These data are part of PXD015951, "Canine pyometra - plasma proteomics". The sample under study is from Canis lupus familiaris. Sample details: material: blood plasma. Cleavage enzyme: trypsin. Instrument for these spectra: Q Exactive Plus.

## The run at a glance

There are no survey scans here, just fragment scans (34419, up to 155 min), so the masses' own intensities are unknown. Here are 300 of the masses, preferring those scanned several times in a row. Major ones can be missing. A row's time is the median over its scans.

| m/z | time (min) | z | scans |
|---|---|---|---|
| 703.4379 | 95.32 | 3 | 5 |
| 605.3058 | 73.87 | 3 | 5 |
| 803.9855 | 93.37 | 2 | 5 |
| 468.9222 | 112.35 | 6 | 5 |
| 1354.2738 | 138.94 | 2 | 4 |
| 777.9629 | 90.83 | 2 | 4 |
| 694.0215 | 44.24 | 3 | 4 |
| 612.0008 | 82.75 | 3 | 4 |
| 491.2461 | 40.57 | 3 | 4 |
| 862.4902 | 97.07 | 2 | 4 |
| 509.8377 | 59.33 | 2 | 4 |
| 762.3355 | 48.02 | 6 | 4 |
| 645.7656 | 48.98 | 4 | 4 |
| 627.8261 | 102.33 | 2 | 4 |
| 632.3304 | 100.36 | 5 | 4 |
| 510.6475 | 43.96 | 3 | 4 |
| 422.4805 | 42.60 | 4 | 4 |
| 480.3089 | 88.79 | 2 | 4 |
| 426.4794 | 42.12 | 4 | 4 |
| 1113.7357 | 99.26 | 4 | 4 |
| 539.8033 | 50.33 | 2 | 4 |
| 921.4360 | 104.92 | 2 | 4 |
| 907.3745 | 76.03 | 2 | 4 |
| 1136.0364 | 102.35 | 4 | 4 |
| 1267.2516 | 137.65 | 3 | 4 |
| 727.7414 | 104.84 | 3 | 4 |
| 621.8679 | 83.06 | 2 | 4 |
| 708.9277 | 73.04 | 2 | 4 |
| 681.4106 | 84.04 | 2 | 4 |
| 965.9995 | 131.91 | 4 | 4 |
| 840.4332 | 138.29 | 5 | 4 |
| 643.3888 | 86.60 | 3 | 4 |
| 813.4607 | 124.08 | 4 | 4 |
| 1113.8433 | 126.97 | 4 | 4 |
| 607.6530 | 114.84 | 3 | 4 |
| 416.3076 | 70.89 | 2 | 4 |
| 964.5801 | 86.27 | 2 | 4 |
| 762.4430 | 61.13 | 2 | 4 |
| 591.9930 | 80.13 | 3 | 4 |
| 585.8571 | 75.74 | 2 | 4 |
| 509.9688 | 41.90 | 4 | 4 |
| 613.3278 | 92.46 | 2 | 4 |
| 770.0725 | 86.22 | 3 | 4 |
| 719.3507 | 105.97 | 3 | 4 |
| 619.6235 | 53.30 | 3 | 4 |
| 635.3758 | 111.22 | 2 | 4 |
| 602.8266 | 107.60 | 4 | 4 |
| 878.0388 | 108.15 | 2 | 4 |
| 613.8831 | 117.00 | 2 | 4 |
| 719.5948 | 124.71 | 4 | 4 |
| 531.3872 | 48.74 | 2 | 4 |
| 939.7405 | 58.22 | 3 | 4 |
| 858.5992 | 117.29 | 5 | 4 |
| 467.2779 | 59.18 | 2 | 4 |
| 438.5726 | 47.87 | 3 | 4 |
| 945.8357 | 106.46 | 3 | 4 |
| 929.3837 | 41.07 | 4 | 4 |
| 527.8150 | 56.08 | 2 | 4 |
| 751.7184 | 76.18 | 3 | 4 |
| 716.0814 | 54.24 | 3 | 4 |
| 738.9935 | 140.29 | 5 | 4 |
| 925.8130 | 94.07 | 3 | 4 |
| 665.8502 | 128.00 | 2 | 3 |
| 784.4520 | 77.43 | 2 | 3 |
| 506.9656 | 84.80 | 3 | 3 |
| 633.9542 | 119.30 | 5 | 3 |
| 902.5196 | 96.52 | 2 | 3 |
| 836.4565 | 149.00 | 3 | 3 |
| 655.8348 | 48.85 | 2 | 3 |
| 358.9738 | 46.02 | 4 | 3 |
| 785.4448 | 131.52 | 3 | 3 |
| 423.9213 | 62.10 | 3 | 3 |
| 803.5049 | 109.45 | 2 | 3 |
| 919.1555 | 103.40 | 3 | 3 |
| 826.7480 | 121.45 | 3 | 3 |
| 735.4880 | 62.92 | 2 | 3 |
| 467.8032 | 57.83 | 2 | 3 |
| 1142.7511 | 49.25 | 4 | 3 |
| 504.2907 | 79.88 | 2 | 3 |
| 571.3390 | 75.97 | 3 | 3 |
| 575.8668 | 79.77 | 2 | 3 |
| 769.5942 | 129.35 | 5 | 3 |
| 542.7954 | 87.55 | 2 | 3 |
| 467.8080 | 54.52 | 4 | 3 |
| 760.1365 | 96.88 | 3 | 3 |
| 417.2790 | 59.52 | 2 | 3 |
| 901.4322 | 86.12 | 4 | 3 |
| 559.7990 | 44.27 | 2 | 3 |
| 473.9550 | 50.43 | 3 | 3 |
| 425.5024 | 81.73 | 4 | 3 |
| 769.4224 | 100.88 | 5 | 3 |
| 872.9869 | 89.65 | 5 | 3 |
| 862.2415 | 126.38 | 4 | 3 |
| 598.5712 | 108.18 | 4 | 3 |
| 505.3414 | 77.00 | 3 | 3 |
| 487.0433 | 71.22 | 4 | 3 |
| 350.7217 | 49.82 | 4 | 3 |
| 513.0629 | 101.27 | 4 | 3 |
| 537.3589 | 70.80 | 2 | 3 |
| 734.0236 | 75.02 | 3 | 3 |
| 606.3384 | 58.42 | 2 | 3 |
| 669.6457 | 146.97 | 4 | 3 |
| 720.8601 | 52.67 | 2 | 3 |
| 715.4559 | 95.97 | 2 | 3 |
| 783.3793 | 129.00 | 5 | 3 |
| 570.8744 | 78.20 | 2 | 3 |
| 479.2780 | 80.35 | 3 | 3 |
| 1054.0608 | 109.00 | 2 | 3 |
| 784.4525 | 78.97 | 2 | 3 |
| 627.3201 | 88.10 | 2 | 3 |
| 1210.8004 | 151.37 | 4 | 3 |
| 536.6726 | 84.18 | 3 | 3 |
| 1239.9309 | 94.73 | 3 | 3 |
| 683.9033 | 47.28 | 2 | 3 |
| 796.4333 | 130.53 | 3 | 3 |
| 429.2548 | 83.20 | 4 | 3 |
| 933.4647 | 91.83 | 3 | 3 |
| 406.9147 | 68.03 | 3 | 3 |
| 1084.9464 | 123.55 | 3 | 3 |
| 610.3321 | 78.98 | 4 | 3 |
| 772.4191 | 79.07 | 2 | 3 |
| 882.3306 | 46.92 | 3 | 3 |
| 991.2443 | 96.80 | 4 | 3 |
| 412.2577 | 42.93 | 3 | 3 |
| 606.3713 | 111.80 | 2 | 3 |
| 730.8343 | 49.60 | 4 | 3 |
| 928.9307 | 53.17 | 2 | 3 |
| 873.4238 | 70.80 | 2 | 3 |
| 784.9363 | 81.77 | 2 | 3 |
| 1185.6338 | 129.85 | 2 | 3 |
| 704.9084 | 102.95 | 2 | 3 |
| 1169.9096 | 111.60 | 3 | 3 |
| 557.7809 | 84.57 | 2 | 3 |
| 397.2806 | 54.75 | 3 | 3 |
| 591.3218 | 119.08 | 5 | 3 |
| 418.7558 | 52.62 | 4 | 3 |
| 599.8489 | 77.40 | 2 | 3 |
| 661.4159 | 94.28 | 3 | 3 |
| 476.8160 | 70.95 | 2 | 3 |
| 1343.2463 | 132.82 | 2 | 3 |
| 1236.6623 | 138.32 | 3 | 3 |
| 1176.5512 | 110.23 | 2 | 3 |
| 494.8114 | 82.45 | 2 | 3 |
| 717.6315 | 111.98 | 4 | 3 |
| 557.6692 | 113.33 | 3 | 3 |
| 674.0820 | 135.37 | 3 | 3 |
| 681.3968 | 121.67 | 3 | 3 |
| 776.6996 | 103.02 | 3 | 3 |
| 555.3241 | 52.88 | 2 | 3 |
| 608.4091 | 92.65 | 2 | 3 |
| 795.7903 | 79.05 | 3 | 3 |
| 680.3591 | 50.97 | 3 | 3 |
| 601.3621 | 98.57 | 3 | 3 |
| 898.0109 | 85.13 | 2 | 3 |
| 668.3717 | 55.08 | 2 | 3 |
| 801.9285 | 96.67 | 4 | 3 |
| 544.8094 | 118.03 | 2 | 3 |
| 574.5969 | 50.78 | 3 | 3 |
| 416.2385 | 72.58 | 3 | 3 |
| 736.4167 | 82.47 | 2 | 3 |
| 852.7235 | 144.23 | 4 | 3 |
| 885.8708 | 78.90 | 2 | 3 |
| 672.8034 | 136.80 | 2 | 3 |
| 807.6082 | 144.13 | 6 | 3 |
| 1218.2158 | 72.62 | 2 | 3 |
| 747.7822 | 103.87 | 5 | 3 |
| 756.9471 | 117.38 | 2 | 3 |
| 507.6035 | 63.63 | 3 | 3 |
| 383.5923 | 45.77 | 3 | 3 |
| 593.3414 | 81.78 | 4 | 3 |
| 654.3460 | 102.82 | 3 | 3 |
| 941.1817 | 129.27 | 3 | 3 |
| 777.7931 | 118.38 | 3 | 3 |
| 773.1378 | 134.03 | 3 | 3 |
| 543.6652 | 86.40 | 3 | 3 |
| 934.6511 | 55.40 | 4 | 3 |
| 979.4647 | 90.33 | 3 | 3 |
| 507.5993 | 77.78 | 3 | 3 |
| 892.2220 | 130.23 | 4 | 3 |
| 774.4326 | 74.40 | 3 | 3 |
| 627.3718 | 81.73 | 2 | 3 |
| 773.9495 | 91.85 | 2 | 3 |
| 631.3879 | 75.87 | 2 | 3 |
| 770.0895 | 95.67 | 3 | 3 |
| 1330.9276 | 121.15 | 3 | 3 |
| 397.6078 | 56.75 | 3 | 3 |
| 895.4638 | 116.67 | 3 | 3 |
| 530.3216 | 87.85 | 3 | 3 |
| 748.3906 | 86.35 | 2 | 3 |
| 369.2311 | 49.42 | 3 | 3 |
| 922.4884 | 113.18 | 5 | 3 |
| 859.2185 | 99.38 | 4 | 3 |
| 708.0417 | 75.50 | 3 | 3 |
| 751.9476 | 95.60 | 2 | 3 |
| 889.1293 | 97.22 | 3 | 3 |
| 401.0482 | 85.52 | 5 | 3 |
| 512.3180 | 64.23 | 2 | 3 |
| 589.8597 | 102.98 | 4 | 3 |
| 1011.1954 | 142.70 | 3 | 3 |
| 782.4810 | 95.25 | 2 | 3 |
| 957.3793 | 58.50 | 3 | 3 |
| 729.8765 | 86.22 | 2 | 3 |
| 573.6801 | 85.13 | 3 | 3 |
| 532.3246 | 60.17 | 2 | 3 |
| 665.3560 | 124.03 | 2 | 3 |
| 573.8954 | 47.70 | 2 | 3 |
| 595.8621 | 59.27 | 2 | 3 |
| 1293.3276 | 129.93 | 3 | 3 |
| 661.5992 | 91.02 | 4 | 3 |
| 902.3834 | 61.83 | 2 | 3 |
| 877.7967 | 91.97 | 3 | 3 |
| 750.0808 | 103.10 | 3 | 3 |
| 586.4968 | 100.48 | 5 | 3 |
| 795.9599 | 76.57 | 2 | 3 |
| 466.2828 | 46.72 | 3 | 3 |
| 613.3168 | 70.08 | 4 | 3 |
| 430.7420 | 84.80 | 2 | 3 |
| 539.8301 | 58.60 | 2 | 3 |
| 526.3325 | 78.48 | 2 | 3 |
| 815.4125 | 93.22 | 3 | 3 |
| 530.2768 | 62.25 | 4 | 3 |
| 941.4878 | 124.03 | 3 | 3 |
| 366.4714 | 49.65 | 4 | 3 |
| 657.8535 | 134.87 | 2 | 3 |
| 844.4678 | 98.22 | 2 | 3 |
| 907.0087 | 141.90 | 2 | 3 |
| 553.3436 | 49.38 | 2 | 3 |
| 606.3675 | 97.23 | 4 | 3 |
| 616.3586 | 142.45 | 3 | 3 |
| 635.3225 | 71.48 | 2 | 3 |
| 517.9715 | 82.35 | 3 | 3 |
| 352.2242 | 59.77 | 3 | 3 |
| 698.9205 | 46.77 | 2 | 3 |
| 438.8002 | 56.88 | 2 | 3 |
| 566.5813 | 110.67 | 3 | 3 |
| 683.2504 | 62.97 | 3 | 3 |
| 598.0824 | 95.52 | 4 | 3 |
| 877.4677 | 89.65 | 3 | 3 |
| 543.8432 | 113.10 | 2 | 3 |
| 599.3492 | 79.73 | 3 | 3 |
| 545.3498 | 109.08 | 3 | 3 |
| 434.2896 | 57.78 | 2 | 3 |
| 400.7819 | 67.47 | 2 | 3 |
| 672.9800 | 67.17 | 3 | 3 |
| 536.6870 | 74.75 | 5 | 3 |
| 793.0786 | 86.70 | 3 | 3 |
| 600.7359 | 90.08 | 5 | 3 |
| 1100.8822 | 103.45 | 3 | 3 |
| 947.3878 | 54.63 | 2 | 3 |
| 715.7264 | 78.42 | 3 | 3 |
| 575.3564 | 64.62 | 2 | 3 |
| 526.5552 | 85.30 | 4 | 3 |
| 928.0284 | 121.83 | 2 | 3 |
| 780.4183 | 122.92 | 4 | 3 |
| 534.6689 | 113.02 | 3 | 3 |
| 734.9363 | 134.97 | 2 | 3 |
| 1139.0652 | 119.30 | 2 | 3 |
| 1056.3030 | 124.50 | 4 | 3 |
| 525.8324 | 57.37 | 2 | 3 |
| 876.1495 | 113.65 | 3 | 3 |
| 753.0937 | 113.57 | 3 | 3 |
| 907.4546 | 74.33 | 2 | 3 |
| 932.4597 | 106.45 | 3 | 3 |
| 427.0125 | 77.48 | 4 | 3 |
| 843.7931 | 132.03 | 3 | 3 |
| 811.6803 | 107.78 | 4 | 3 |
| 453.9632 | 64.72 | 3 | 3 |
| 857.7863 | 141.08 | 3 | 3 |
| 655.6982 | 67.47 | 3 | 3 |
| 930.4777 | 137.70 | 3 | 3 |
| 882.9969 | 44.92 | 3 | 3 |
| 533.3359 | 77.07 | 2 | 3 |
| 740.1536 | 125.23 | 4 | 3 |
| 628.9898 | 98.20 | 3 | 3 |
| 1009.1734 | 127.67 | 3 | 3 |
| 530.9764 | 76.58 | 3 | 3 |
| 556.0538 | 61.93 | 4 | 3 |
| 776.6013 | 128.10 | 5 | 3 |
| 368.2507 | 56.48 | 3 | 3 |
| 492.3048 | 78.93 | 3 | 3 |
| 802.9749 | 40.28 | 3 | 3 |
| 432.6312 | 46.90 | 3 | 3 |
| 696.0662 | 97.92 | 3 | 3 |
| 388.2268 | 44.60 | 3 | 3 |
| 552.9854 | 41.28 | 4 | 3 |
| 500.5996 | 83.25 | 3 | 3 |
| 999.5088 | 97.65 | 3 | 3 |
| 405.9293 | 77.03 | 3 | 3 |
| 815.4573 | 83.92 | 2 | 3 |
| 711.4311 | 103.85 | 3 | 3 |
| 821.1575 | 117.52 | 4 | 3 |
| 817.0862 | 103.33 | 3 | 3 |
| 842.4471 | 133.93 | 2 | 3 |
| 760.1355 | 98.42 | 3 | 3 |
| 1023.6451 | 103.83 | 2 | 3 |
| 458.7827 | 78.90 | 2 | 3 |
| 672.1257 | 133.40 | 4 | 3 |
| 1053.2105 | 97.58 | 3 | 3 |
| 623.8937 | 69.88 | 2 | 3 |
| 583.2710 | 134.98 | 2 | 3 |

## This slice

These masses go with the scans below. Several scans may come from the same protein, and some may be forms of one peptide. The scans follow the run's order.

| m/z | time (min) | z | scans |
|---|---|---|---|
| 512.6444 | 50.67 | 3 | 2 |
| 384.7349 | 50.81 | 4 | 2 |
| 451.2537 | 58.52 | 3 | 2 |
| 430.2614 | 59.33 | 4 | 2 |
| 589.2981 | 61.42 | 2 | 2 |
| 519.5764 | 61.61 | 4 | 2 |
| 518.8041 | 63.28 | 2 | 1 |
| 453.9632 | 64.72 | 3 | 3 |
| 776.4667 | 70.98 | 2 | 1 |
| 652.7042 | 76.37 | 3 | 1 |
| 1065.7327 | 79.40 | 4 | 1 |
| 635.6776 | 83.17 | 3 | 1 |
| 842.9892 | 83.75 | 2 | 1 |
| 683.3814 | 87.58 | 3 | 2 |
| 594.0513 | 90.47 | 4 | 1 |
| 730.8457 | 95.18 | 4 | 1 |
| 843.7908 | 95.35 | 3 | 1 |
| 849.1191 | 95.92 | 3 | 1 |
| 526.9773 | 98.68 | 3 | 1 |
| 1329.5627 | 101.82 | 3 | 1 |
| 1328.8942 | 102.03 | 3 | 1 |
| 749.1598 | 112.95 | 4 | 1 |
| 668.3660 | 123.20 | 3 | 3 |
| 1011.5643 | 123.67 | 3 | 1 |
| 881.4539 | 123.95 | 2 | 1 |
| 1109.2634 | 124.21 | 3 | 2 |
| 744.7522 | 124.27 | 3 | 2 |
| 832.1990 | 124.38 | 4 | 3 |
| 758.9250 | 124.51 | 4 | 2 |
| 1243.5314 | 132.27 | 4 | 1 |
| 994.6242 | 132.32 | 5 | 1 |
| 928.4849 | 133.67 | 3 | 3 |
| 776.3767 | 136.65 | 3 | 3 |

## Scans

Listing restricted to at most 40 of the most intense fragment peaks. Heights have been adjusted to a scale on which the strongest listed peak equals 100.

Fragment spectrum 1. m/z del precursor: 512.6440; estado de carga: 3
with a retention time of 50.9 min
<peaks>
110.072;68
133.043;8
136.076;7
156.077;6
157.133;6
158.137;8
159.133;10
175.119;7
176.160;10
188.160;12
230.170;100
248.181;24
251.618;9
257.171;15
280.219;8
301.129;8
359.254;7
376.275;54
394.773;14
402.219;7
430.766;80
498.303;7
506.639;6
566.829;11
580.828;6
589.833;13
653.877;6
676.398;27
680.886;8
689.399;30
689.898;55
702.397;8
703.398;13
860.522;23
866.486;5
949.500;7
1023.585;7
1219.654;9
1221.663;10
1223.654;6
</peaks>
Identified fragments:
y1	376.28
y2++	257.17
y3	676.40
y6	949.50
b4	860.52
b4++	430.77
b5	1023.59
b6++	580.83
prec-H2O+++	506.64
YH internal	301.13
imm. H	110.07
imm. Y	136.08
cleaved tag	230.17
Best hit: [TMT6plex]-K[TMT6plex]GTDYHK[TMT6plex]
Conf.: near certain, 98%
Protein: Complement factor B (CFB, A0A8I3NLH3)

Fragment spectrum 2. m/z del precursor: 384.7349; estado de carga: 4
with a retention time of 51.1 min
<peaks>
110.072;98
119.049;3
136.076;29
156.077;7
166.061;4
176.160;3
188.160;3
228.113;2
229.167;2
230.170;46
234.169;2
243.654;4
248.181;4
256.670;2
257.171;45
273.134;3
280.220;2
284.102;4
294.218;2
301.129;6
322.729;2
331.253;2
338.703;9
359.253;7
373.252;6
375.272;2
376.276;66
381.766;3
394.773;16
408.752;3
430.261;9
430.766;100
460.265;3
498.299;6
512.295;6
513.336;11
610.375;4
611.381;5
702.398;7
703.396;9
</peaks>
The same neutral mass as scan 1, at another charge and at about the same time. Shared peaks include that scan's b4++, y1 and y2++.
Identified fragments:
y1	376.28
y2	513.34
y2++	257.17
y3++	338.70
b1++	294.22
b2++	322.73
b3++	373.25
b4++	430.77
b5++	512.30
y1-NH3	359.25
YH-CO internal	273.13
YH internal	301.13
imm. H	110.07
imm. Y	136.08
cleaved tag	230.17
Best hit: [TMT6plex]-K[TMT6plex]GTDYHK[TMT6plex]
Conf.: near certain, 99%
Protein: Complement factor B (CFB, A0A8I3NLH3)

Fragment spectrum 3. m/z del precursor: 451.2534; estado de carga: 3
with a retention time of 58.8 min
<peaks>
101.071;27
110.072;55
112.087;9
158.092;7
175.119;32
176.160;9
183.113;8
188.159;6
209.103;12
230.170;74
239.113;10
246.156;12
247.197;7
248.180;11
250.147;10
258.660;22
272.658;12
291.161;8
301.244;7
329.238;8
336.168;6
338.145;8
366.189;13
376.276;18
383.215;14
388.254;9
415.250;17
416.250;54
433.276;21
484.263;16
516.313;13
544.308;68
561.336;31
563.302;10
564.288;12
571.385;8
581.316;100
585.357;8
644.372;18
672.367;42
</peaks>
Identified fragments:
y1	175.12
y2	246.16
y3	383.22
y4	484.26
y5	581.32
y5++	291.16
b1	416.25
b2	544.31
b3	672.37
y1-NH3	158.09
y3-NH3	366.19
y5-H2O	563.30
y5-NH3	564.29
a1	388.25
a2	516.31
a3	644.37
HA internal	209.10
TH internal	239.11
PTH internal	336.17
imm. Q	101.07
imm. H	110.07
imm. R-NH3	112.09
cleaved tag	230.17
Best hit: [TMT6plex]-WQQVPTHAR
Conf.: near certain, 99%
Protein: Complement factor B (CFB, A0A8I3NLH3)

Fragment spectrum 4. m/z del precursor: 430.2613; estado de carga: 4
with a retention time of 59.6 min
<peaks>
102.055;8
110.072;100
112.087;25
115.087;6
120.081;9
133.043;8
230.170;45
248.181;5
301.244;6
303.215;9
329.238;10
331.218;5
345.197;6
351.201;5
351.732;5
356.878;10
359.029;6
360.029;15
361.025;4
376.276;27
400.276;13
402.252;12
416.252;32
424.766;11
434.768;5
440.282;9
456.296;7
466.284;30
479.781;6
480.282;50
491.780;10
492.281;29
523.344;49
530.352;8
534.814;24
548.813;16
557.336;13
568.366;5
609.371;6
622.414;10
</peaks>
Identified fragments:
y1	376.28
y2	523.34
y3	622.41
b1	345.20
b2++	351.73
b3++	416.25
b4++	480.28
b5++	548.81
imm. E	102.06
imm. H	110.07
imm. F	120.08
cleaved tag	230.17
Best hit: [TMT6plex]-DK[TMT6plex]EQHVFK[TMT6plex]
Conf.: near certain, 99%
Protein: Complement factor B (CFB, A0A8I3NLH3)

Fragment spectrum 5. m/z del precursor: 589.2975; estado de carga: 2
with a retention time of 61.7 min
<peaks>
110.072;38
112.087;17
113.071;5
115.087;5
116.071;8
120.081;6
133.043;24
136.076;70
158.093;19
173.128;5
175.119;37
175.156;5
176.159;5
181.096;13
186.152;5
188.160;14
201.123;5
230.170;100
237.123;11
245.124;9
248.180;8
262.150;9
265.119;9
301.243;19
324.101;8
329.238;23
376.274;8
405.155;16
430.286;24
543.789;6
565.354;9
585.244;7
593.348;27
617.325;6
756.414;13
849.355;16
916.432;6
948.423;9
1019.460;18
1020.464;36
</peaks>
Identified fragments:
y1	175.12
y2	262.15
y4	585.24
y6	849.36
b1	329.24
b2	430.29
b3	593.35
b4	756.41
y1-NH3	158.09
y2-NH3	245.12
y3-NH3	405.16
a1	301.24
a3	565.35
TY-CO internal	237.12
TY internal	265.12
YC[Carbamidomethyl] internal	324.10
imm. R-NH3	112.09
imm. C(cam)	133.04
imm. Y	136.08
cleaved tag	230.17
Best hit: [TMT6plex]-VTYYC[Carbamidomethyl]SR
Conf.: near certain, 99%
Protein: Complement factor B (CFB, A0A8I3NLH3)

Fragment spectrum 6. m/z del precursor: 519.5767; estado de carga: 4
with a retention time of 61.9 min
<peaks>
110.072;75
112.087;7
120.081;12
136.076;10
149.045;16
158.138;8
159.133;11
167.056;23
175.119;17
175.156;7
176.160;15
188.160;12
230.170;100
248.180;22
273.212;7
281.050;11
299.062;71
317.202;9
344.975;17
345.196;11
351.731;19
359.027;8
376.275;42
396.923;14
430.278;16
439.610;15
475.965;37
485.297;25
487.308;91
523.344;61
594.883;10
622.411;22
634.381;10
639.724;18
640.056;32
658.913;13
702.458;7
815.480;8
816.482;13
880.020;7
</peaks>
Relative to scan 4, this peptide measures about 357.26 Da heavier. Shared peaks include scan 4's y1, y2 and y3. Shifted by that mass, divided by the ion's charge: scan 4's b1 to 702.46 (b2 here), b3++ to 594.88 (b4++ here), b4++ to 658.91 (b5++ here).
Identified fragments:
y1	376.28
y2	523.34
y3	622.41
b2	702.46
b2++	351.73
b4++	594.88
b4+++	396.92
b5++	658.91
b5+++	439.61
b6+++	485.30
imm. H	110.07
imm. F	120.08
cleaved tag	230.17
Best hit: [TMT6plex]-K[TMT6plex]DK[TMT6plex]EQHVFK[TMT6plex]
Conf.: near certain, 99%
Protein: Complement factor B (CFB, A0A8I3NLH3)

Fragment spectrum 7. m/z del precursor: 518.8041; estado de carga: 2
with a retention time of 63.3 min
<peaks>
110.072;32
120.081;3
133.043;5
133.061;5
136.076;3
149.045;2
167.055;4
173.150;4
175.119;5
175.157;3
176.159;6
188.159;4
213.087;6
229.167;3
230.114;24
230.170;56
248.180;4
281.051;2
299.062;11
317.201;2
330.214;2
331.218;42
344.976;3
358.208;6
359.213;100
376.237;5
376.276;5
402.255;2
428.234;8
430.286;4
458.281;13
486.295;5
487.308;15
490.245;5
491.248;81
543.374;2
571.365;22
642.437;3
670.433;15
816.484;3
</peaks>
Identified fragments:
y1	133.06
y2	230.11
b1	359.21
b2	458.28
b3	571.37
b4	670.43
y2-NH3	213.09
a1	331.22
a2	430.29
a3	543.37
a4	642.44
imm. H	110.07
cleaved tag	230.17
Best hit: [TMT6plex]-EVLVHPN
Conf.: near certain, 98%
Protein: Complement factor B (CFB, A0A8I3NLH3)

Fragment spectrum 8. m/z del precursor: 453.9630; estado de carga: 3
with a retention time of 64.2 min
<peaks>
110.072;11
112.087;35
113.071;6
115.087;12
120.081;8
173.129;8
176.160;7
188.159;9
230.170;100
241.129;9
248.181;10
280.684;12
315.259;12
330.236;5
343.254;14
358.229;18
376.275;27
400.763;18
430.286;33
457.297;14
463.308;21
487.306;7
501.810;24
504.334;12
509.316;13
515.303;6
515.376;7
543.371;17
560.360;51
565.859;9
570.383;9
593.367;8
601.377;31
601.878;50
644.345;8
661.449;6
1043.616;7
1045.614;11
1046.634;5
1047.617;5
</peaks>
Identified fragments:
y1	376.28
y2	463.31
y3	560.36
y3++	280.68
y7++	509.32
b1	343.25
b2	430.29
b3	543.37
b5++	400.76
a1	315.26
a3	515.38
imm. R-NH3	112.09
cleaved tag	230.17
Best hit: [TMT6plex]-ISITRPSK[TMT6plex]
Conf.: near certain, 99%
Protein: Complement factor B (CFB, A0A8I3NLH3)

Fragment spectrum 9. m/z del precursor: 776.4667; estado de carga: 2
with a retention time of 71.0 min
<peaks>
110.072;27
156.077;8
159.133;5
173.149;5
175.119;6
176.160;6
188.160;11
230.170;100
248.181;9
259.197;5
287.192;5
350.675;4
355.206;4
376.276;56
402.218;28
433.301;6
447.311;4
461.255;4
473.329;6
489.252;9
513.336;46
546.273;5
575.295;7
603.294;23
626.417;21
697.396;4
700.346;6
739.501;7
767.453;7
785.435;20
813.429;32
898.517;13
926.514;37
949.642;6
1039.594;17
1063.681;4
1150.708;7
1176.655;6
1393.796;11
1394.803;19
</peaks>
Identified fragments:
y1	376.28
y2	513.34
y3	626.42
y4	739.50
y6	949.64
y8	1063.68
y9	1150.71
b1	287.19
b2	402.22
b3	489.25
b4	546.27
b5	603.29
b6	700.35
b7	813.43
b8	926.51
b9	1039.59
b10	1176.66
a1	259.20
a3	461.26
a5	575.30
a7	785.44
a8	898.52
prec-H2O++	767.45
imm. H	110.07
cleaved tag	230.17
Best hit: [TMT6plex]-GDSGGPLIIHK[TMT6plex]
Conf.: near certain, 99%
Protein: Complement factor B (CFB, A0A8I3NLH3)

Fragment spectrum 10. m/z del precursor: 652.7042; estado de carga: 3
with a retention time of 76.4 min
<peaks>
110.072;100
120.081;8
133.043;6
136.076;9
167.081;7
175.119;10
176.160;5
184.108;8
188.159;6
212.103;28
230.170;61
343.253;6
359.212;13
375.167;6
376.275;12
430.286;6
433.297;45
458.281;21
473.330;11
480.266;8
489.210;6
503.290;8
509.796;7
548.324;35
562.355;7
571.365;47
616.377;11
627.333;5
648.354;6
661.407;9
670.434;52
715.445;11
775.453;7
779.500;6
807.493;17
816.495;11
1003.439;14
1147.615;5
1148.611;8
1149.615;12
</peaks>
Compared with scan 7, this peptide measures about 919.50 Da heavier. Shared peaks include that scan's b1, b2, b3 and b4. Shifted by that mass: that scan's y2 to 1149.62 (y8 here).
Identified fragments:
y1	376.28
y2	433.30
y3	548.32
y4	661.41
y5	775.45
y8	1149.62
b1	359.21
b2	458.28
b3	571.37
b4	670.43
b5	807.49
b7++	509.80
b9++	648.35
a2	430.29
a5	779.50
PN-CO internal	184.11
PN internal	212.10
PNY internal	375.17
PNYN internal	489.21
imm. H	110.07
imm. Y	136.08
cleaved tag	230.17
Best hit: [TMT6plex]-EVLVHPNYNIN[Deamidated]GK[TMT6plex]
Conf.: near certain, 99%
Protein: Complement factor B (CFB, A0A8I3NLH3)

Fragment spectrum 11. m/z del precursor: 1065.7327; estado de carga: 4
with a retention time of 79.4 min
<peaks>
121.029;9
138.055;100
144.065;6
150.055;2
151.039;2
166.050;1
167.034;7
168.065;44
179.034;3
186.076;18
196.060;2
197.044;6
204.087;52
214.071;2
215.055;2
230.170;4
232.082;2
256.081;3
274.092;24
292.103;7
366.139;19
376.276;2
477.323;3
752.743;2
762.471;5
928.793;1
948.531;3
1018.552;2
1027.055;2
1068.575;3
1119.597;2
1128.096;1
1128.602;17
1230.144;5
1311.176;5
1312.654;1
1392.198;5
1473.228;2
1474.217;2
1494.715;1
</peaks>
Identified fragments:
y1	376.28
y2	477.32
y4	762.47
y6	948.53
oxonium HexNAc fragment	138.06
oxonium HexNAc fragment	144.07
oxonium HexNAc-2H2O	168.07
oxonium HexNAc-H2O	186.08
oxonium HexNAc	204.09
oxonium NeuAc-H2O	274.09
oxonium NeuAc	292.10
oxonium HexHexNAc	366.14
Y1+++	752.74
Y0++	1027.06
Y1++	1128.60
Y2++	1230.14
Y3++	1311.18
Y4++	1392.20
Y5++	1473.23
cleaved tag	230.17
Best hit: [TMT6plex]-DK[TMT6plex]N[Glycan:HexNAc4Hex5NeuAc2]SSDADWVTK[TMT6plex] picked at isotope +2
Conf.: very likely, 90%
Protein: Complement factor B (CFB, A0A8I3NLH3)

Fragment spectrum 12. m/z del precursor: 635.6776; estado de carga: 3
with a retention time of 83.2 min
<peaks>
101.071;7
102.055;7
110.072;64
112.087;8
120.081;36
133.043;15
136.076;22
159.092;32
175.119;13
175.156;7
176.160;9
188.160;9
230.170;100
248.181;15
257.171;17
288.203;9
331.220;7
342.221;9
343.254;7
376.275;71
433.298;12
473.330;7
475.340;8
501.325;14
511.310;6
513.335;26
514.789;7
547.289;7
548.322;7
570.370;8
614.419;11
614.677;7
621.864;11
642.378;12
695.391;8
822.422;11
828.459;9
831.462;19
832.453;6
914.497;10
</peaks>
Identified fragments:
y1	376.28
y2	513.34
y2++	257.17
y3	642.38
y4	828.46
b1	331.22
b3	501.33
b6	831.46
b7-CH4SO	914.50
a3	473.33
imm. E	102.06
imm. H	110.07
imm. C(cam)	133.04
imm. W	159.09
cleaved tag	230.17
Best hit: [TMT6plex]-TLGLC[Carbamidomethyl]GM[Oxidation]VWEHK[TMT6plex]
Conf.: near certain, 99%
Protein: Complement factor B (CFB, A0A8I3NLH3)

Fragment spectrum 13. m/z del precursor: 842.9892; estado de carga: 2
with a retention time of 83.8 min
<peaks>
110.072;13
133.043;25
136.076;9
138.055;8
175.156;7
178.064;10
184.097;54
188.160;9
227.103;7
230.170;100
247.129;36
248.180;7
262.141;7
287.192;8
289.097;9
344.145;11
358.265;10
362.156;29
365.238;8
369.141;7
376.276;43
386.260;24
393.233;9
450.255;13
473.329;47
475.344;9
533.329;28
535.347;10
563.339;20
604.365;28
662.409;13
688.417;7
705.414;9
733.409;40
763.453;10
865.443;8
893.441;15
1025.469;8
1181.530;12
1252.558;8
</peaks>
Identified fragments:
y1	376.28
y2	473.33
y4	688.42
b1	393.23
b2	450.26
b3	563.34
b4	662.41
b5	763.45
y1-H2O	358.27
a1	365.24
a3	535.35
imm. Y	136.08
cleaved tag	230.17
Best hit: [TMT6plex]-YGLVTYATNPK[TMT6plex]
Conf.: near certain, 99%
Protein: Complement factor B (CFB, A0A8I3NLH3)

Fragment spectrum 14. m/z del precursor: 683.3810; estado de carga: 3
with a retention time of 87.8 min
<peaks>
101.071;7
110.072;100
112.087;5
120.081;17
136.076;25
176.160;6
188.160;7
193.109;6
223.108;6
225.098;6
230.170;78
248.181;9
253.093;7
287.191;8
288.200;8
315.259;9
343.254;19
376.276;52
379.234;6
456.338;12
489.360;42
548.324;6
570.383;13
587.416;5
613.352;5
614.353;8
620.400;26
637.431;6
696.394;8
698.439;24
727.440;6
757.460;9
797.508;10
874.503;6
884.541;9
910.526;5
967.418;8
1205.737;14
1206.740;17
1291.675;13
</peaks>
Identified fragments:
y1	376.28
y2	489.36
y3	620.40
y4	757.46
y4++	379.23
b1	343.25
b2	456.34
b3	570.38
b4	698.44
b5	797.51
b6	884.54
b9	1291.68
a1	315.26
DH-CO internal	225.10
DH internal	253.09
imm. Q	101.07
imm. H	110.07
imm. Y	136.08
cleaved tag	230.17
Best hit: [TMT6plex]-ILNQVSYEDHMLK[TMT6plex]
Conf.: near certain, 99%
Protein: Complement factor B (CFB, A0A8I3NLH3)

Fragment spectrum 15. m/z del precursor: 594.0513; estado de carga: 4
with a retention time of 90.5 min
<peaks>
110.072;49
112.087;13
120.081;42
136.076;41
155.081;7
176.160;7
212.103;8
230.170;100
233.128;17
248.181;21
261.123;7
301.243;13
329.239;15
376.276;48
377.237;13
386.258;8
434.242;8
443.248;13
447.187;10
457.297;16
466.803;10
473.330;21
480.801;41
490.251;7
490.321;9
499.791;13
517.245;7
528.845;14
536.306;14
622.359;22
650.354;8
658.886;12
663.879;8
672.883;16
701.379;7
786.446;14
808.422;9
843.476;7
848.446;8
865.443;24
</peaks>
Identified fragments:
y1	376.28
y2	536.31
y5	848.45
b1	377.24
b2	490.32
b3	650.35
b5	808.42
b6	865.44
a3	622.36
PYAD internal	447.19
imm. F	120.08
imm. Y	136.08
cleaved tag	230.17
Best hit: [TMT6plex]-FLC[Carbamidomethyl]TGGVNPYADPNTC[Carbamidomethyl]K[TMT6plex] picked at isotope +1
Conf.: very likely, 95%
Protein: Complement factor B (CFB, A0A8I3NLH3)

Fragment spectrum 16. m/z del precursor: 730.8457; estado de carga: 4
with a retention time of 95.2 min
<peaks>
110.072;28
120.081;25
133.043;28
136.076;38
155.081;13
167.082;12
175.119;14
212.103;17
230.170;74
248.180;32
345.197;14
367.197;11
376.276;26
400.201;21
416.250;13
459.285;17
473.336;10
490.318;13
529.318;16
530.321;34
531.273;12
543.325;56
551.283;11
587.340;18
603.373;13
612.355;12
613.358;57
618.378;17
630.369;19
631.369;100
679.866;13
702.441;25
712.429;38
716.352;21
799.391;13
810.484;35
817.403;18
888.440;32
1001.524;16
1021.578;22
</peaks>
Identified fragments:
y1	175.12
y5	543.33
y8	810.48
y10	1021.58
b1	416.25
b2	531.27
b4	716.35
b5	817.40
b6	888.44
b7	1001.52
b5-H2O	799.39
imm. C(cam)	133.04
imm. Y	136.08
cleaved tag	230.17
Best hit: [TMT6plex]-WDGQTAIC[Carbamidomethyl]DDGAGYC[Carbamidomethyl]PNPGIPIGTR
Conf.: very likely, 90%
Protein: Complement factor B (CFB, A0A8I3NLH3)

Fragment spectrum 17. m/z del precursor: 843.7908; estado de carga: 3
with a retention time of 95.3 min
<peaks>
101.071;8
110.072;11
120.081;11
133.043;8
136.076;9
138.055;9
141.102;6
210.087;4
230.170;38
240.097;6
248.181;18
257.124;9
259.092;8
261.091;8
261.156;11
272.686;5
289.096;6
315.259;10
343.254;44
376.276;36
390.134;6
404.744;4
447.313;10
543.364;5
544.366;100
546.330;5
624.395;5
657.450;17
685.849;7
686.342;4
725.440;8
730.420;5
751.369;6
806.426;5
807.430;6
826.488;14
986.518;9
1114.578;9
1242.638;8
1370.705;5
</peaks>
Identified fragments:
y1	376.28
y2	447.31
y3	544.37
y3++	272.69
y4	657.45
b1	343.25
b4	624.40
b5	725.44
b6	826.49
b7	986.52
b8	1114.58
b9	1242.64
b10	1370.71
a1	315.26
QQ internal	257.12
EE internal	259.09
ME internal	261.09
C[Carbamidomethyl]Q internal	289.10
MEE internal	390.13
imm. Q	101.07
imm. C(cam)	133.04
cleaved tag	230.17
Best hit: [TMT6plex]-LPPSTTC[Carbamidomethyl]QQQMEELLPAK[TMT6plex]
Conf.: near certain, 99%
Protein: Complement factor B (CFB, A0A8I3NLH3)

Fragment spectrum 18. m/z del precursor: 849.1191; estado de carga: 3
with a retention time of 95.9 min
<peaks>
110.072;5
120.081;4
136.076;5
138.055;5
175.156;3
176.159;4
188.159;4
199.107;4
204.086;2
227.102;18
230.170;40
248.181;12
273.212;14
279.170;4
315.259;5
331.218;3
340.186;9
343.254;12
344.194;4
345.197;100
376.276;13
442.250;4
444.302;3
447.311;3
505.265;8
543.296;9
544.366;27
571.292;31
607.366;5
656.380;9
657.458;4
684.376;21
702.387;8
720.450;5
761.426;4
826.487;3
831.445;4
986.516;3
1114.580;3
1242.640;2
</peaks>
Relative to scan 17, this peptide measures about 15.98 Da heavier. Shared peaks include that scan's b6, b7, b8, b9, y1, y2, y3 and y4.
Identified fragments:
y1	376.28
y2	447.31
y3	544.37
y4	657.46
b1	343.25
b6	826.49
b7	986.52
b8	1114.58
b9	1242.64
a1	315.26
cleaved tag	230.17
Best hit: [TMT6plex]-LPPSTTC[Carbamidomethyl]QQQM[Oxidation]EELLPAK[TMT6plex]
Conf.: near certain, 99%
Protein: Complement factor B (CFB, A0A8I3NLH3)

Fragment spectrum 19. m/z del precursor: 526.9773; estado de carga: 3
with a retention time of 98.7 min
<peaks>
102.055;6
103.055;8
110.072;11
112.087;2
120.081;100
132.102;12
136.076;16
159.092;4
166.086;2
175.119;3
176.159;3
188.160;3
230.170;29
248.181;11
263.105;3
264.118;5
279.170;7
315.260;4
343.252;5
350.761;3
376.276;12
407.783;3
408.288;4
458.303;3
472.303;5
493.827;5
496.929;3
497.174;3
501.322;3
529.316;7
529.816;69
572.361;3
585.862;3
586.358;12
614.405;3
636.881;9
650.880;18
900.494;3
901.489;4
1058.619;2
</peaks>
Identified fragments:
y1	132.10
y2	279.17
b1	343.25
b2++	350.76
b3++	407.78
b4++	472.30
b5	1058.62
b5++	529.82
b6++	586.36
b7++	650.88
a1	315.26
imm. E	102.06
imm. F	120.08
cleaved tag	230.17
Best hit: [TMT6plex]-LK[TMT6plex]NEDLEFL
Conf.: near certain, 99%
Protein: Complement factor B (CFB, A0A8I3NLH3)

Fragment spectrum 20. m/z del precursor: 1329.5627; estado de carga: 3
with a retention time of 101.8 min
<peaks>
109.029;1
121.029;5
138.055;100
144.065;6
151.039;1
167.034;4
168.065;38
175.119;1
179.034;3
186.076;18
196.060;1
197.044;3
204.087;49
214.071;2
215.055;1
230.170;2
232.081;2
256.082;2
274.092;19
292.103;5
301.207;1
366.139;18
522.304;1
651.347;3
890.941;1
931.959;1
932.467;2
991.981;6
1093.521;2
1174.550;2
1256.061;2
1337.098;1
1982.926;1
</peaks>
Identified fragments:
y1	175.12
y4	522.30
y5	651.35
b1	301.21
oxonium HexNAc fragment	138.06
oxonium HexNAc fragment	144.07
oxonium HexNAc-2H2O	168.07
oxonium HexNAc-H2O	186.08
oxonium HexNAc	204.09
oxonium NeuAc-H2O	274.09
oxonium NeuAc	292.10
oxonium HexHexNAc	366.14
Y1++	991.98
Y2++	1093.52
Y3++	1174.55
Y1	1982.93
cleaved tag	230.17
Best hit: [TMT6plex]-ASYYN[Glycan:HexNAc4Hex5NeuAc2]VSDEISFR picked at isotope +2
Conf.: very likely, 90%
Protein: Complement factor B (CFB, A0A8I3NLH3)

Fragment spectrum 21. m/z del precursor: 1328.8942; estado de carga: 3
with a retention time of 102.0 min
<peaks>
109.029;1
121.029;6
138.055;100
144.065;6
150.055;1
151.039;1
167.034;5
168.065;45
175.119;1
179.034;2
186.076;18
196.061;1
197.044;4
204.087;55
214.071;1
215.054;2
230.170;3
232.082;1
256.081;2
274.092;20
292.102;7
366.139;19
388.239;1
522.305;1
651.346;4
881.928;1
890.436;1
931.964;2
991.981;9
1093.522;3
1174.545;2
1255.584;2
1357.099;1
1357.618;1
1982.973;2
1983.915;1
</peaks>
Identified fragments:
y1	175.12
y4	522.31
y5	651.35
b2	388.24
oxonium HexNAc fragment	138.06
oxonium HexNAc fragment	144.07
oxonium HexNAc-2H2O	168.07
oxonium HexNAc-H2O	186.08
oxonium HexNAc	204.09
oxonium NeuAc-H2O	274.09
oxonium NeuAc	292.10
oxonium HexHexNAc	366.14
Y0++	890.44
Y1++	991.98
Y2++	1093.52
Y3++	1174.55
Y4++	1255.58
Y1	1982.97
cleaved tag	230.17
Best hit: [TMT6plex]-ASYYN[Glycan:HexNAc4Hex5NeuAc2]VSDEISFR
Conf.: very likely, 90%
Protein: Complement factor B (CFB, A0A8I3NLH3)

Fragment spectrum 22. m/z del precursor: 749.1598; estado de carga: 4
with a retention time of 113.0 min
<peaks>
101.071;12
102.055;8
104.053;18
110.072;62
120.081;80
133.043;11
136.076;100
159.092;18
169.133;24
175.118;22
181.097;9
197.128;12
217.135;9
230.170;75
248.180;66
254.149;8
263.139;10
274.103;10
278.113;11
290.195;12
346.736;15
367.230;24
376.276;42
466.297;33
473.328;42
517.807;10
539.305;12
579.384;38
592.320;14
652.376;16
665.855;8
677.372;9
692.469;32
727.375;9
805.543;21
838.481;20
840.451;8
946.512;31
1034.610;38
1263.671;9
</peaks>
Identified fragments:
y1	175.12
y4	539.31
y5	652.38
y7	838.48
y9	1034.61
y9++	517.81
y12	1263.67
b1	367.23
b2	466.30
b3	579.38
b3++	290.20
b4	692.47
b4++	346.74
b5	805.54
PV-CO internal	169.13
PV internal	197.13
TDG internal	274.10
YN internal	278.11
imm. M	104.05
imm. H	110.07
imm. Y	136.08
cleaved tag	230.17
Best hit: [TMT6plex]-HVIILMTDGLYNMGGDPVSVIHNIR
Conf.: very likely, 90%
Protein: Complement factor B (CFB, A0A8I3NLH3)

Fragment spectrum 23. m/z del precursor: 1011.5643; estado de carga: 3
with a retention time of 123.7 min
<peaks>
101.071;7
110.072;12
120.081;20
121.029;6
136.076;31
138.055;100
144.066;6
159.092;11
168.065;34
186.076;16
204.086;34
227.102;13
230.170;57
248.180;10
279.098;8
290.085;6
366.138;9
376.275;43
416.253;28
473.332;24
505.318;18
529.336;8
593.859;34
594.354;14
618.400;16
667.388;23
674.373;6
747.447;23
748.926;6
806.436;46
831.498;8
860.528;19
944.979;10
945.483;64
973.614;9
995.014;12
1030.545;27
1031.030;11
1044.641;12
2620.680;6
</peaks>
Identified fragments:
y1	376.28
y2	505.32
y3	618.40
y4	747.45
y5	860.53
y6	973.61
y7	1044.64
b3	831.50
b3++	416.25
b5++	529.34
b6++	593.86
b7++	667.39
b8++	748.93
b9++	806.44
b11++	945.48
b12++	995.01
b13++	1030.55
YD internal	279.10
imm. F	120.08
imm. Y	136.08
cleaved tag	230.17
Best hit: [TMT6plex]-EK[TMT6plex]DILEFYDYDVALIELEK[TMT6plex]
Conf.: near certain, 99%
Protein: Complement factor B (CFB, A0A8I3NLH3)

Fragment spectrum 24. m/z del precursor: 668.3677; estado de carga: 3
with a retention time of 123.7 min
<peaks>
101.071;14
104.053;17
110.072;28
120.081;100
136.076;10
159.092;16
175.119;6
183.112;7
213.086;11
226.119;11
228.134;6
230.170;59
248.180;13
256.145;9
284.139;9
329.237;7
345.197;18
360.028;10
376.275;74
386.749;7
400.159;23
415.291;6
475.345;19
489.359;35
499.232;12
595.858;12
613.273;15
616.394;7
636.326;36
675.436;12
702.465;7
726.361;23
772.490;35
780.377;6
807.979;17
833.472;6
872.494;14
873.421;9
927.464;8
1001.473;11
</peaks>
Identified fragments:
y1	376.28
y2	489.36
y3	675.44
y4	772.49
y4++	386.75
b3	400.16
b4	499.23
b5	613.27
b6	726.36
b7	873.42
b8	1001.47
NL internal	228.13
PW-CO internal	256.15
PW internal	284.14
imm. Q	101.07
imm. M	104.05
imm. H	110.07
imm. F	120.08
imm. W	159.09
cleaved tag	230.17
Best hit: DFHVNLFQVMPWLK[TMT6plex]
Conf.: near certain, 99%
Protein: Complement factor B (CFB, A0A8I3NLH3)

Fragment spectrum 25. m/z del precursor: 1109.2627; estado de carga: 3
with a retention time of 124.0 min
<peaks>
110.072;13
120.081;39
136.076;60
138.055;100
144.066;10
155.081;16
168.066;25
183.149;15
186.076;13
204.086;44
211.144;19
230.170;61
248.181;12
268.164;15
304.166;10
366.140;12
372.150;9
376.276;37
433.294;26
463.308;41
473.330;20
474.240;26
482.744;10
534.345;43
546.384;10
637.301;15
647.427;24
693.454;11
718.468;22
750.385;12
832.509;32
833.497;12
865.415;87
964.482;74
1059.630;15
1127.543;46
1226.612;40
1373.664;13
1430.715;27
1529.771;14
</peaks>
Identified fragments:
y1	376.28
y2	463.31
y3	534.35
y4	647.43
y5	718.47
y6	832.51
y8	1059.63
b2	474.24
b3	637.30
b4	750.39
b5	865.42
b6	964.48
b7	1127.54
b8	1226.61
b10	1430.72
b11	1529.77
GP internal	155.08
PL-CO internal	183.15
PL internal	211.14
GPL internal	268.16
VFG internal	304.17
NQE internal	372.15
imm. F	120.08
imm. Y	136.08
cleaved tag	230.17
Best hit: [TMT6plex]-EDYLDVYVFGVGPLVNQENINALASK[TMT6plex]
Conf.: near certain, 99%
Protein: Complement factor B (CFB, A0A8I3NLH3)

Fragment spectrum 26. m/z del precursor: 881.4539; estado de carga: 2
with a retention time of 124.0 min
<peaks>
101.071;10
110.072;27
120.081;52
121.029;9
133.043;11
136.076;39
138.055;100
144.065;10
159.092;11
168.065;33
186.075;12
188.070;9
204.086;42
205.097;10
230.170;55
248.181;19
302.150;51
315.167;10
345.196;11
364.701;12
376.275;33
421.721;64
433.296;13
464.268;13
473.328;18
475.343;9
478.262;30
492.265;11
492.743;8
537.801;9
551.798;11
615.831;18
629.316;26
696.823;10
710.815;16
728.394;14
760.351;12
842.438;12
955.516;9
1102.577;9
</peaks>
Identified fragments:
y1	205.10
y2	302.15
b1	345.20
b2	492.27
b3	629.32
b4	728.39
b5	842.44
b6	955.52
b6++	478.26
b7	1102.58
b7++	551.80
b8++	615.83
a2	464.27
imm. Q	101.07
imm. H	110.07
imm. F	120.08
imm. W	159.09
cleaved tag	230.17
Best hit: [TMT6plex]-DFHVNLFQVMPW
Conf.: near certain, 99%
Protein: Complement factor B (CFB, A0A8I3NLH3)

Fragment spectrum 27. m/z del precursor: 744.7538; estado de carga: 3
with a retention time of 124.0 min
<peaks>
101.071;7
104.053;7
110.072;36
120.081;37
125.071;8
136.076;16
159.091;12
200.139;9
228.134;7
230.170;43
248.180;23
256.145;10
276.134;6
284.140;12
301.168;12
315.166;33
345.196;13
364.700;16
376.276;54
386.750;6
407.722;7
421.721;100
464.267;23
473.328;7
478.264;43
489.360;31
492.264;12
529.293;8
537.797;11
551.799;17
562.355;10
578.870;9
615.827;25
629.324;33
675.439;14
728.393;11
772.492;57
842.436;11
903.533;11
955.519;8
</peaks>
Relative to scan 24, this peptide measures about 229.16 Da heavier. The peaks in common include scan 24's y1, y2, y3, y4 and y4++. Shifted by that mass: that scan's b3 to 629.32, b4 to 728.39, b5 to 842.44, b6 to 955.52.
Identified fragments:
y1	376.28
y2	489.36
y3	675.44
y4	772.49
y4++	386.75
y5	903.53
b1	345.20
b2	492.26
b3	629.32
b3++	315.17
b4	728.39
b4++	364.70
b5	842.44
b5++	421.72
b6	955.52
b6++	478.26
b7++	551.80
b8++	615.83
a2	464.27
NL-CO internal	200.14
NL internal	228.13
PW-CO internal	256.15
FQ internal	276.13
PW internal	284.14
imm. Q	101.07
imm. M	104.05
imm. H	110.07
imm. F	120.08
imm. W	159.09
cleaved tag	230.17
Best hit: [TMT6plex]-DFHVNLFQVMPWLK[TMT6plex]
Conf.: near certain, 99%
Protein: Complement factor B (CFB, A0A8I3NLH3)

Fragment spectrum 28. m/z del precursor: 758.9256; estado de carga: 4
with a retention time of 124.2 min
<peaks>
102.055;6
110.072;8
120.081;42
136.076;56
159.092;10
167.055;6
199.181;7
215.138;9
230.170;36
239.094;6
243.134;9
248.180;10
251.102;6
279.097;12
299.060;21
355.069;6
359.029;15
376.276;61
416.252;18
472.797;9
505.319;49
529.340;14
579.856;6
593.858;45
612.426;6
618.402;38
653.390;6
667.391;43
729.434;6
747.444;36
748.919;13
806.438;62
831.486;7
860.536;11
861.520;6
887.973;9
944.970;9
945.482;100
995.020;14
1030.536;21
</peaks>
The same neutral mass as scan 23, at another charge. The peaks in common include scan 23's b11++, b12++, b13++, y1, y2, y3, y4 and y5.
Identified fragments:
y1	376.28
y2	505.32
y3	618.40
y4	747.44
y5	860.54
b3++	416.25
b4++	472.80
b5++	529.34
b6++	593.86
b7++	667.39
b8++	748.92
b9++	806.44
b10++	887.97
b11++	945.48
b12++	995.02
b13++	1030.54
y4-H2O	729.43
LE-CO internal	215.14
LE internal	243.13
YD-CO internal	251.10
YD internal	279.10
imm. E	102.06
imm. F	120.08
imm. Y	136.08
cleaved tag	230.17
Best hit: [TMT6plex]-EK[TMT6plex]DILEFYDYDVALIELEK[TMT6plex]
Conf.: near certain, 99%
Protein: Complement factor B (CFB, A0A8I3NLH3)

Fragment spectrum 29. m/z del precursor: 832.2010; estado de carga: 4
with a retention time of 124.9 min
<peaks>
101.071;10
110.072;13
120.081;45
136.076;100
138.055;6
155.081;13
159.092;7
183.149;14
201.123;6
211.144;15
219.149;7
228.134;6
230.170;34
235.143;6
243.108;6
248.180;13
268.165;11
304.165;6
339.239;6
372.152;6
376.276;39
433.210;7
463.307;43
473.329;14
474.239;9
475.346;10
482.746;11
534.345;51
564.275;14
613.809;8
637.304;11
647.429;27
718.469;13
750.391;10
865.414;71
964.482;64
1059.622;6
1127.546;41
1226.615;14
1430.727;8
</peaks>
Same neutral mass as scan 25, at another charge. Shared peaks include that scan's b6, b7, b8, y1, y2, y3, y4 and y5.
Identified fragments:
y1	376.28
y2	463.31
y3	534.35
y4	647.43
y5	718.47
b2	474.24
b3	637.30
b4	750.39
b5	865.41
b6	964.48
b7	1127.55
b8	1226.62
GP internal	155.08
PL-CO internal	183.15
PL internal	211.14
NI internal	228.13
NQ internal	243.11
GPL internal	268.17
VFG internal	304.17
NQE internal	372.15
imm. Q	101.07
imm. F	120.08
imm. Y	136.08
cleaved tag	230.17
Best hit: [TMT6plex]-EDYLDVYVFGVGPLVNQENINALASK[TMT6plex]
Conf.: near certain, 99%
Protein: Complement factor B (CFB, A0A8I3NLH3)

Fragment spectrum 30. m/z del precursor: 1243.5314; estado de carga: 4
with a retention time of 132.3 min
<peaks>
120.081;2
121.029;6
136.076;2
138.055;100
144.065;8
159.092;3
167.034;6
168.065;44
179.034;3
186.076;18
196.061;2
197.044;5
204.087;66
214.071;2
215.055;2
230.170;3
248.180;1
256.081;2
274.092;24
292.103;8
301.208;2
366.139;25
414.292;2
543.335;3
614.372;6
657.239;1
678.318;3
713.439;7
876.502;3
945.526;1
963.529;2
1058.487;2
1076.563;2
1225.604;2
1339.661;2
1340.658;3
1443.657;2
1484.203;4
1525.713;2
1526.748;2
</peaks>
Identified fragments: none
Best hit: no reliable match

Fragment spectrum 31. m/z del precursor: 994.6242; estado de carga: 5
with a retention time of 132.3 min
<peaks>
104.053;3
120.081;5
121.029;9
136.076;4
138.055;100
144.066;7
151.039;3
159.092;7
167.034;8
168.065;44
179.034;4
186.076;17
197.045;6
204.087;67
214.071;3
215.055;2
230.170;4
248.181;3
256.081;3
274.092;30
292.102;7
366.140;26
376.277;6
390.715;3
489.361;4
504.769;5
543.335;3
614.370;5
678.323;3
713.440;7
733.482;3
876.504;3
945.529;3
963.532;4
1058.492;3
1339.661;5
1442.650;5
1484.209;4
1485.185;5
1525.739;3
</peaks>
Identified fragments: none
Best hit: unassigned

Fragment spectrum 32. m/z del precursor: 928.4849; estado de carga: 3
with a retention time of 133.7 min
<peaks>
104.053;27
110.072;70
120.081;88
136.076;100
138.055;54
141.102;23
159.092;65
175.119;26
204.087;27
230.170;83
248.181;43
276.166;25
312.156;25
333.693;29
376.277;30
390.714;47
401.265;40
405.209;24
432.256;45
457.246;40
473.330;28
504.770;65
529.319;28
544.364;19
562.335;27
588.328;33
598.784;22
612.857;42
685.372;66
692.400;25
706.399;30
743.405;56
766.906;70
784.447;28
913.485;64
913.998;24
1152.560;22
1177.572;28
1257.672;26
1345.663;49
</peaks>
Identified fragments:
y1	175.12
y2	276.17
y3	405.21
b3++	401.27
b6++	588.33
b9++	766.91
imm. M	104.05
imm. F	120.08
cleaved tag	230.17
Best hit: [TMT6plex]-VK[TMT6plex]DMENLEDVFIQMLDETR
Conf.: very likely, 90%
Protein: Complement factor B (CFB, A0A8I3NLH3)

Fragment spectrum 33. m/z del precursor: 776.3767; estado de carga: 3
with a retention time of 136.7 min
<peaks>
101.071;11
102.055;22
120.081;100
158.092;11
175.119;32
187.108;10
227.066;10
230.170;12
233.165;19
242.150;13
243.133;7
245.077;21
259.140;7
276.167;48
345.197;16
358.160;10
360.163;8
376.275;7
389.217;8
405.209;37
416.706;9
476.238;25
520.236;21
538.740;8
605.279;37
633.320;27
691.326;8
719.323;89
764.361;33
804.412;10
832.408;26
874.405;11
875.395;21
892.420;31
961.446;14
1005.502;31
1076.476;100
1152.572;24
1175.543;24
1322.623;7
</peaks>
Against scan 32, this peptide measures about 456.32 Da lighter. Shared peaks include that scan's y1, y2 and y3.
Identified fragments:
y1	175.12
y2	276.17
y3	405.21
y4	520.24
y5	633.32
y6	764.36
y7	892.42
y8	1005.50
y9	1152.57
b1	345.20
b2	476.24
b3	605.28
b4	719.32
b5	832.41
b6	961.45
b7	1076.48
b8	1175.54
b9	1322.62
y1-NH3	158.09
y2-NH3	259.14
y7-H2O	874.41
y7-NH3	875.40
a4	691.33
a5	804.41
ED-H2O internal	227.07
IQ internal	242.15
LE internal	243.13
ED internal	245.08
LED internal	358.16
FIQ internal	389.22
imm. Q	101.07
imm. E	102.06
imm. F	120.08
cleaved tag	230.17
Best hit: [TMT6plex]-DMENLEDVFIQMLDETR
Conf.: near certain, 99%
Protein: Complement factor B (CFB, A0A8I3NLH3)

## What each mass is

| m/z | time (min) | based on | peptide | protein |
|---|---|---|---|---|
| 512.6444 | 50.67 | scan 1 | [TMT6plex]-K[TMT6plex]GTDYHK[TMT6plex] | CFB |
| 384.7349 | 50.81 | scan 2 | [TMT6plex]-K[TMT6plex]GTDYHK[TMT6plex] | CFB |
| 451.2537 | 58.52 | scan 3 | [TMT6plex]-WQQVPTHAR | CFB |
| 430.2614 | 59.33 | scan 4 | [TMT6plex]-DK[TMT6plex]EQHVFK[TMT6plex] | CFB |
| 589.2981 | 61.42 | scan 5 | [TMT6plex]-VTYYC[Carbamidomethyl]SR | CFB |
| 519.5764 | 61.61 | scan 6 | [TMT6plex]-K[TMT6plex]DK[TMT6plex]EQHVFK[TMT6plex] | CFB |
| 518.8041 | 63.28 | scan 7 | [TMT6plex]-EVLVHPN | CFB |
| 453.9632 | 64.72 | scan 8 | [TMT6plex]-ISITRPSK[TMT6plex] | CFB |
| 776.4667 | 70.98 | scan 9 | [TMT6plex]-GDSGGPLIIHK[TMT6plex] | CFB |
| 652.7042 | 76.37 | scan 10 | [TMT6plex]-EVLVHPNYNIN[Deamidated]GK[TMT6plex] | CFB |
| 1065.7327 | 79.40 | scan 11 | [TMT6plex]-DK[TMT6plex]N[Glycan:HexNAc4Hex5NeuAc2]SSDADWVTK[TMT6plex] picked at isotope +2 | CFB |
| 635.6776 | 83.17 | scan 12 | [TMT6plex]-TLGLC[Carbamidomethyl]GM[Oxidation]VWEHK[TMT6plex] | CFB |
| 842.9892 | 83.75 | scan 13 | [TMT6plex]-YGLVTYATNPK[TMT6plex] | CFB |
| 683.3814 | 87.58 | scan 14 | [TMT6plex]-ILNQVSYEDHMLK[TMT6plex] | CFB |
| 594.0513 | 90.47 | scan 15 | [TMT6plex]-FLC[Carbamidomethyl]TGGVNPYADPNTC[Carbamidomethyl]K[TMT6plex] picked at isotope +1 | CFB |
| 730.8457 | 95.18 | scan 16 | [TMT6plex]-WDGQTAIC[Carbamidomethyl]DDGAGYC[Carbamidomethyl]PNPGIPIGTR | CFB |
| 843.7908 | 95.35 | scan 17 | [TMT6plex]-LPPSTTC[Carbamidomethyl]QQQMEELLPAK[TMT6plex] | CFB |
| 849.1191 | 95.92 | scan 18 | [TMT6plex]-LPPSTTC[Carbamidomethyl]QQQM[Oxidation]EELLPAK[TMT6plex] | CFB |
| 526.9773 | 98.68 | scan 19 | [TMT6plex]-LK[TMT6plex]NEDLEFL | CFB |
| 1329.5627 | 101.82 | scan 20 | [TMT6plex]-ASYYN[Glycan:HexNAc4Hex5NeuAc2]VSDEISFR picked at isotope +2 | CFB |
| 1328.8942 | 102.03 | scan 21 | [TMT6plex]-ASYYN[Glycan:HexNAc4Hex5NeuAc2]VSDEISFR | CFB |
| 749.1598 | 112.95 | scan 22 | [TMT6plex]-HVIILMTDGLYNMGGDPVSVIHNIR | CFB |
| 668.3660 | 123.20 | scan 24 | DFHVNLFQVMPWLK[TMT6plex] | CFB |
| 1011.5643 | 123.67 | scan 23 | [TMT6plex]-EK[TMT6plex]DILEFYDYDVALIELEK[TMT6plex] | CFB |
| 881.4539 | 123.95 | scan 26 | [TMT6plex]-DFHVNLFQVMPW | CFB |
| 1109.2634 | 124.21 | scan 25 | [TMT6plex]-EDYLDVYVFGVGPLVNQENINALASK[TMT6plex] | CFB |
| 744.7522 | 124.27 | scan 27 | [TMT6plex]-DFHVNLFQVMPWLK[TMT6plex] | CFB |
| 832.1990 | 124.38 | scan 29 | [TMT6plex]-EDYLDVYVFGVGPLVNQENINALASK[TMT6plex] | CFB |
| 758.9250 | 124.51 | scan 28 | [TMT6plex]-EK[TMT6plex]DILEFYDYDVALIELEK[TMT6plex] | CFB |
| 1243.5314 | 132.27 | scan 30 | unknown | - |
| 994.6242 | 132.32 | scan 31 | unknown | - |
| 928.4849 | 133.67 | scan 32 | [TMT6plex]-VK[TMT6plex]DMENLEDVFIQMLDETR | CFB |
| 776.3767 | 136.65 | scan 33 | [TMT6plex]-DMENLEDVFIQMLDETR | CFB |

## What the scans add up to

- Scans 1, 2, 3, 4, 5, 6, 7, 8, 9, 10, 11, 12, 13, 14, 15, 16, 17, 18, 19, 20, 21, 22, 23, 24, 25, 26, 27, 28, 29, 32 and 33: 25 peptides of Complement factor B (CFB, A0A8I3NLH3). These scans cover residues 118-130, 151-175, 187-193, 309-319, 326-350, 382-406, 420-492, 499-506, 551-563, 565-583, 608-625, 683-710, 734-756 and 759-767 of its 767 residues.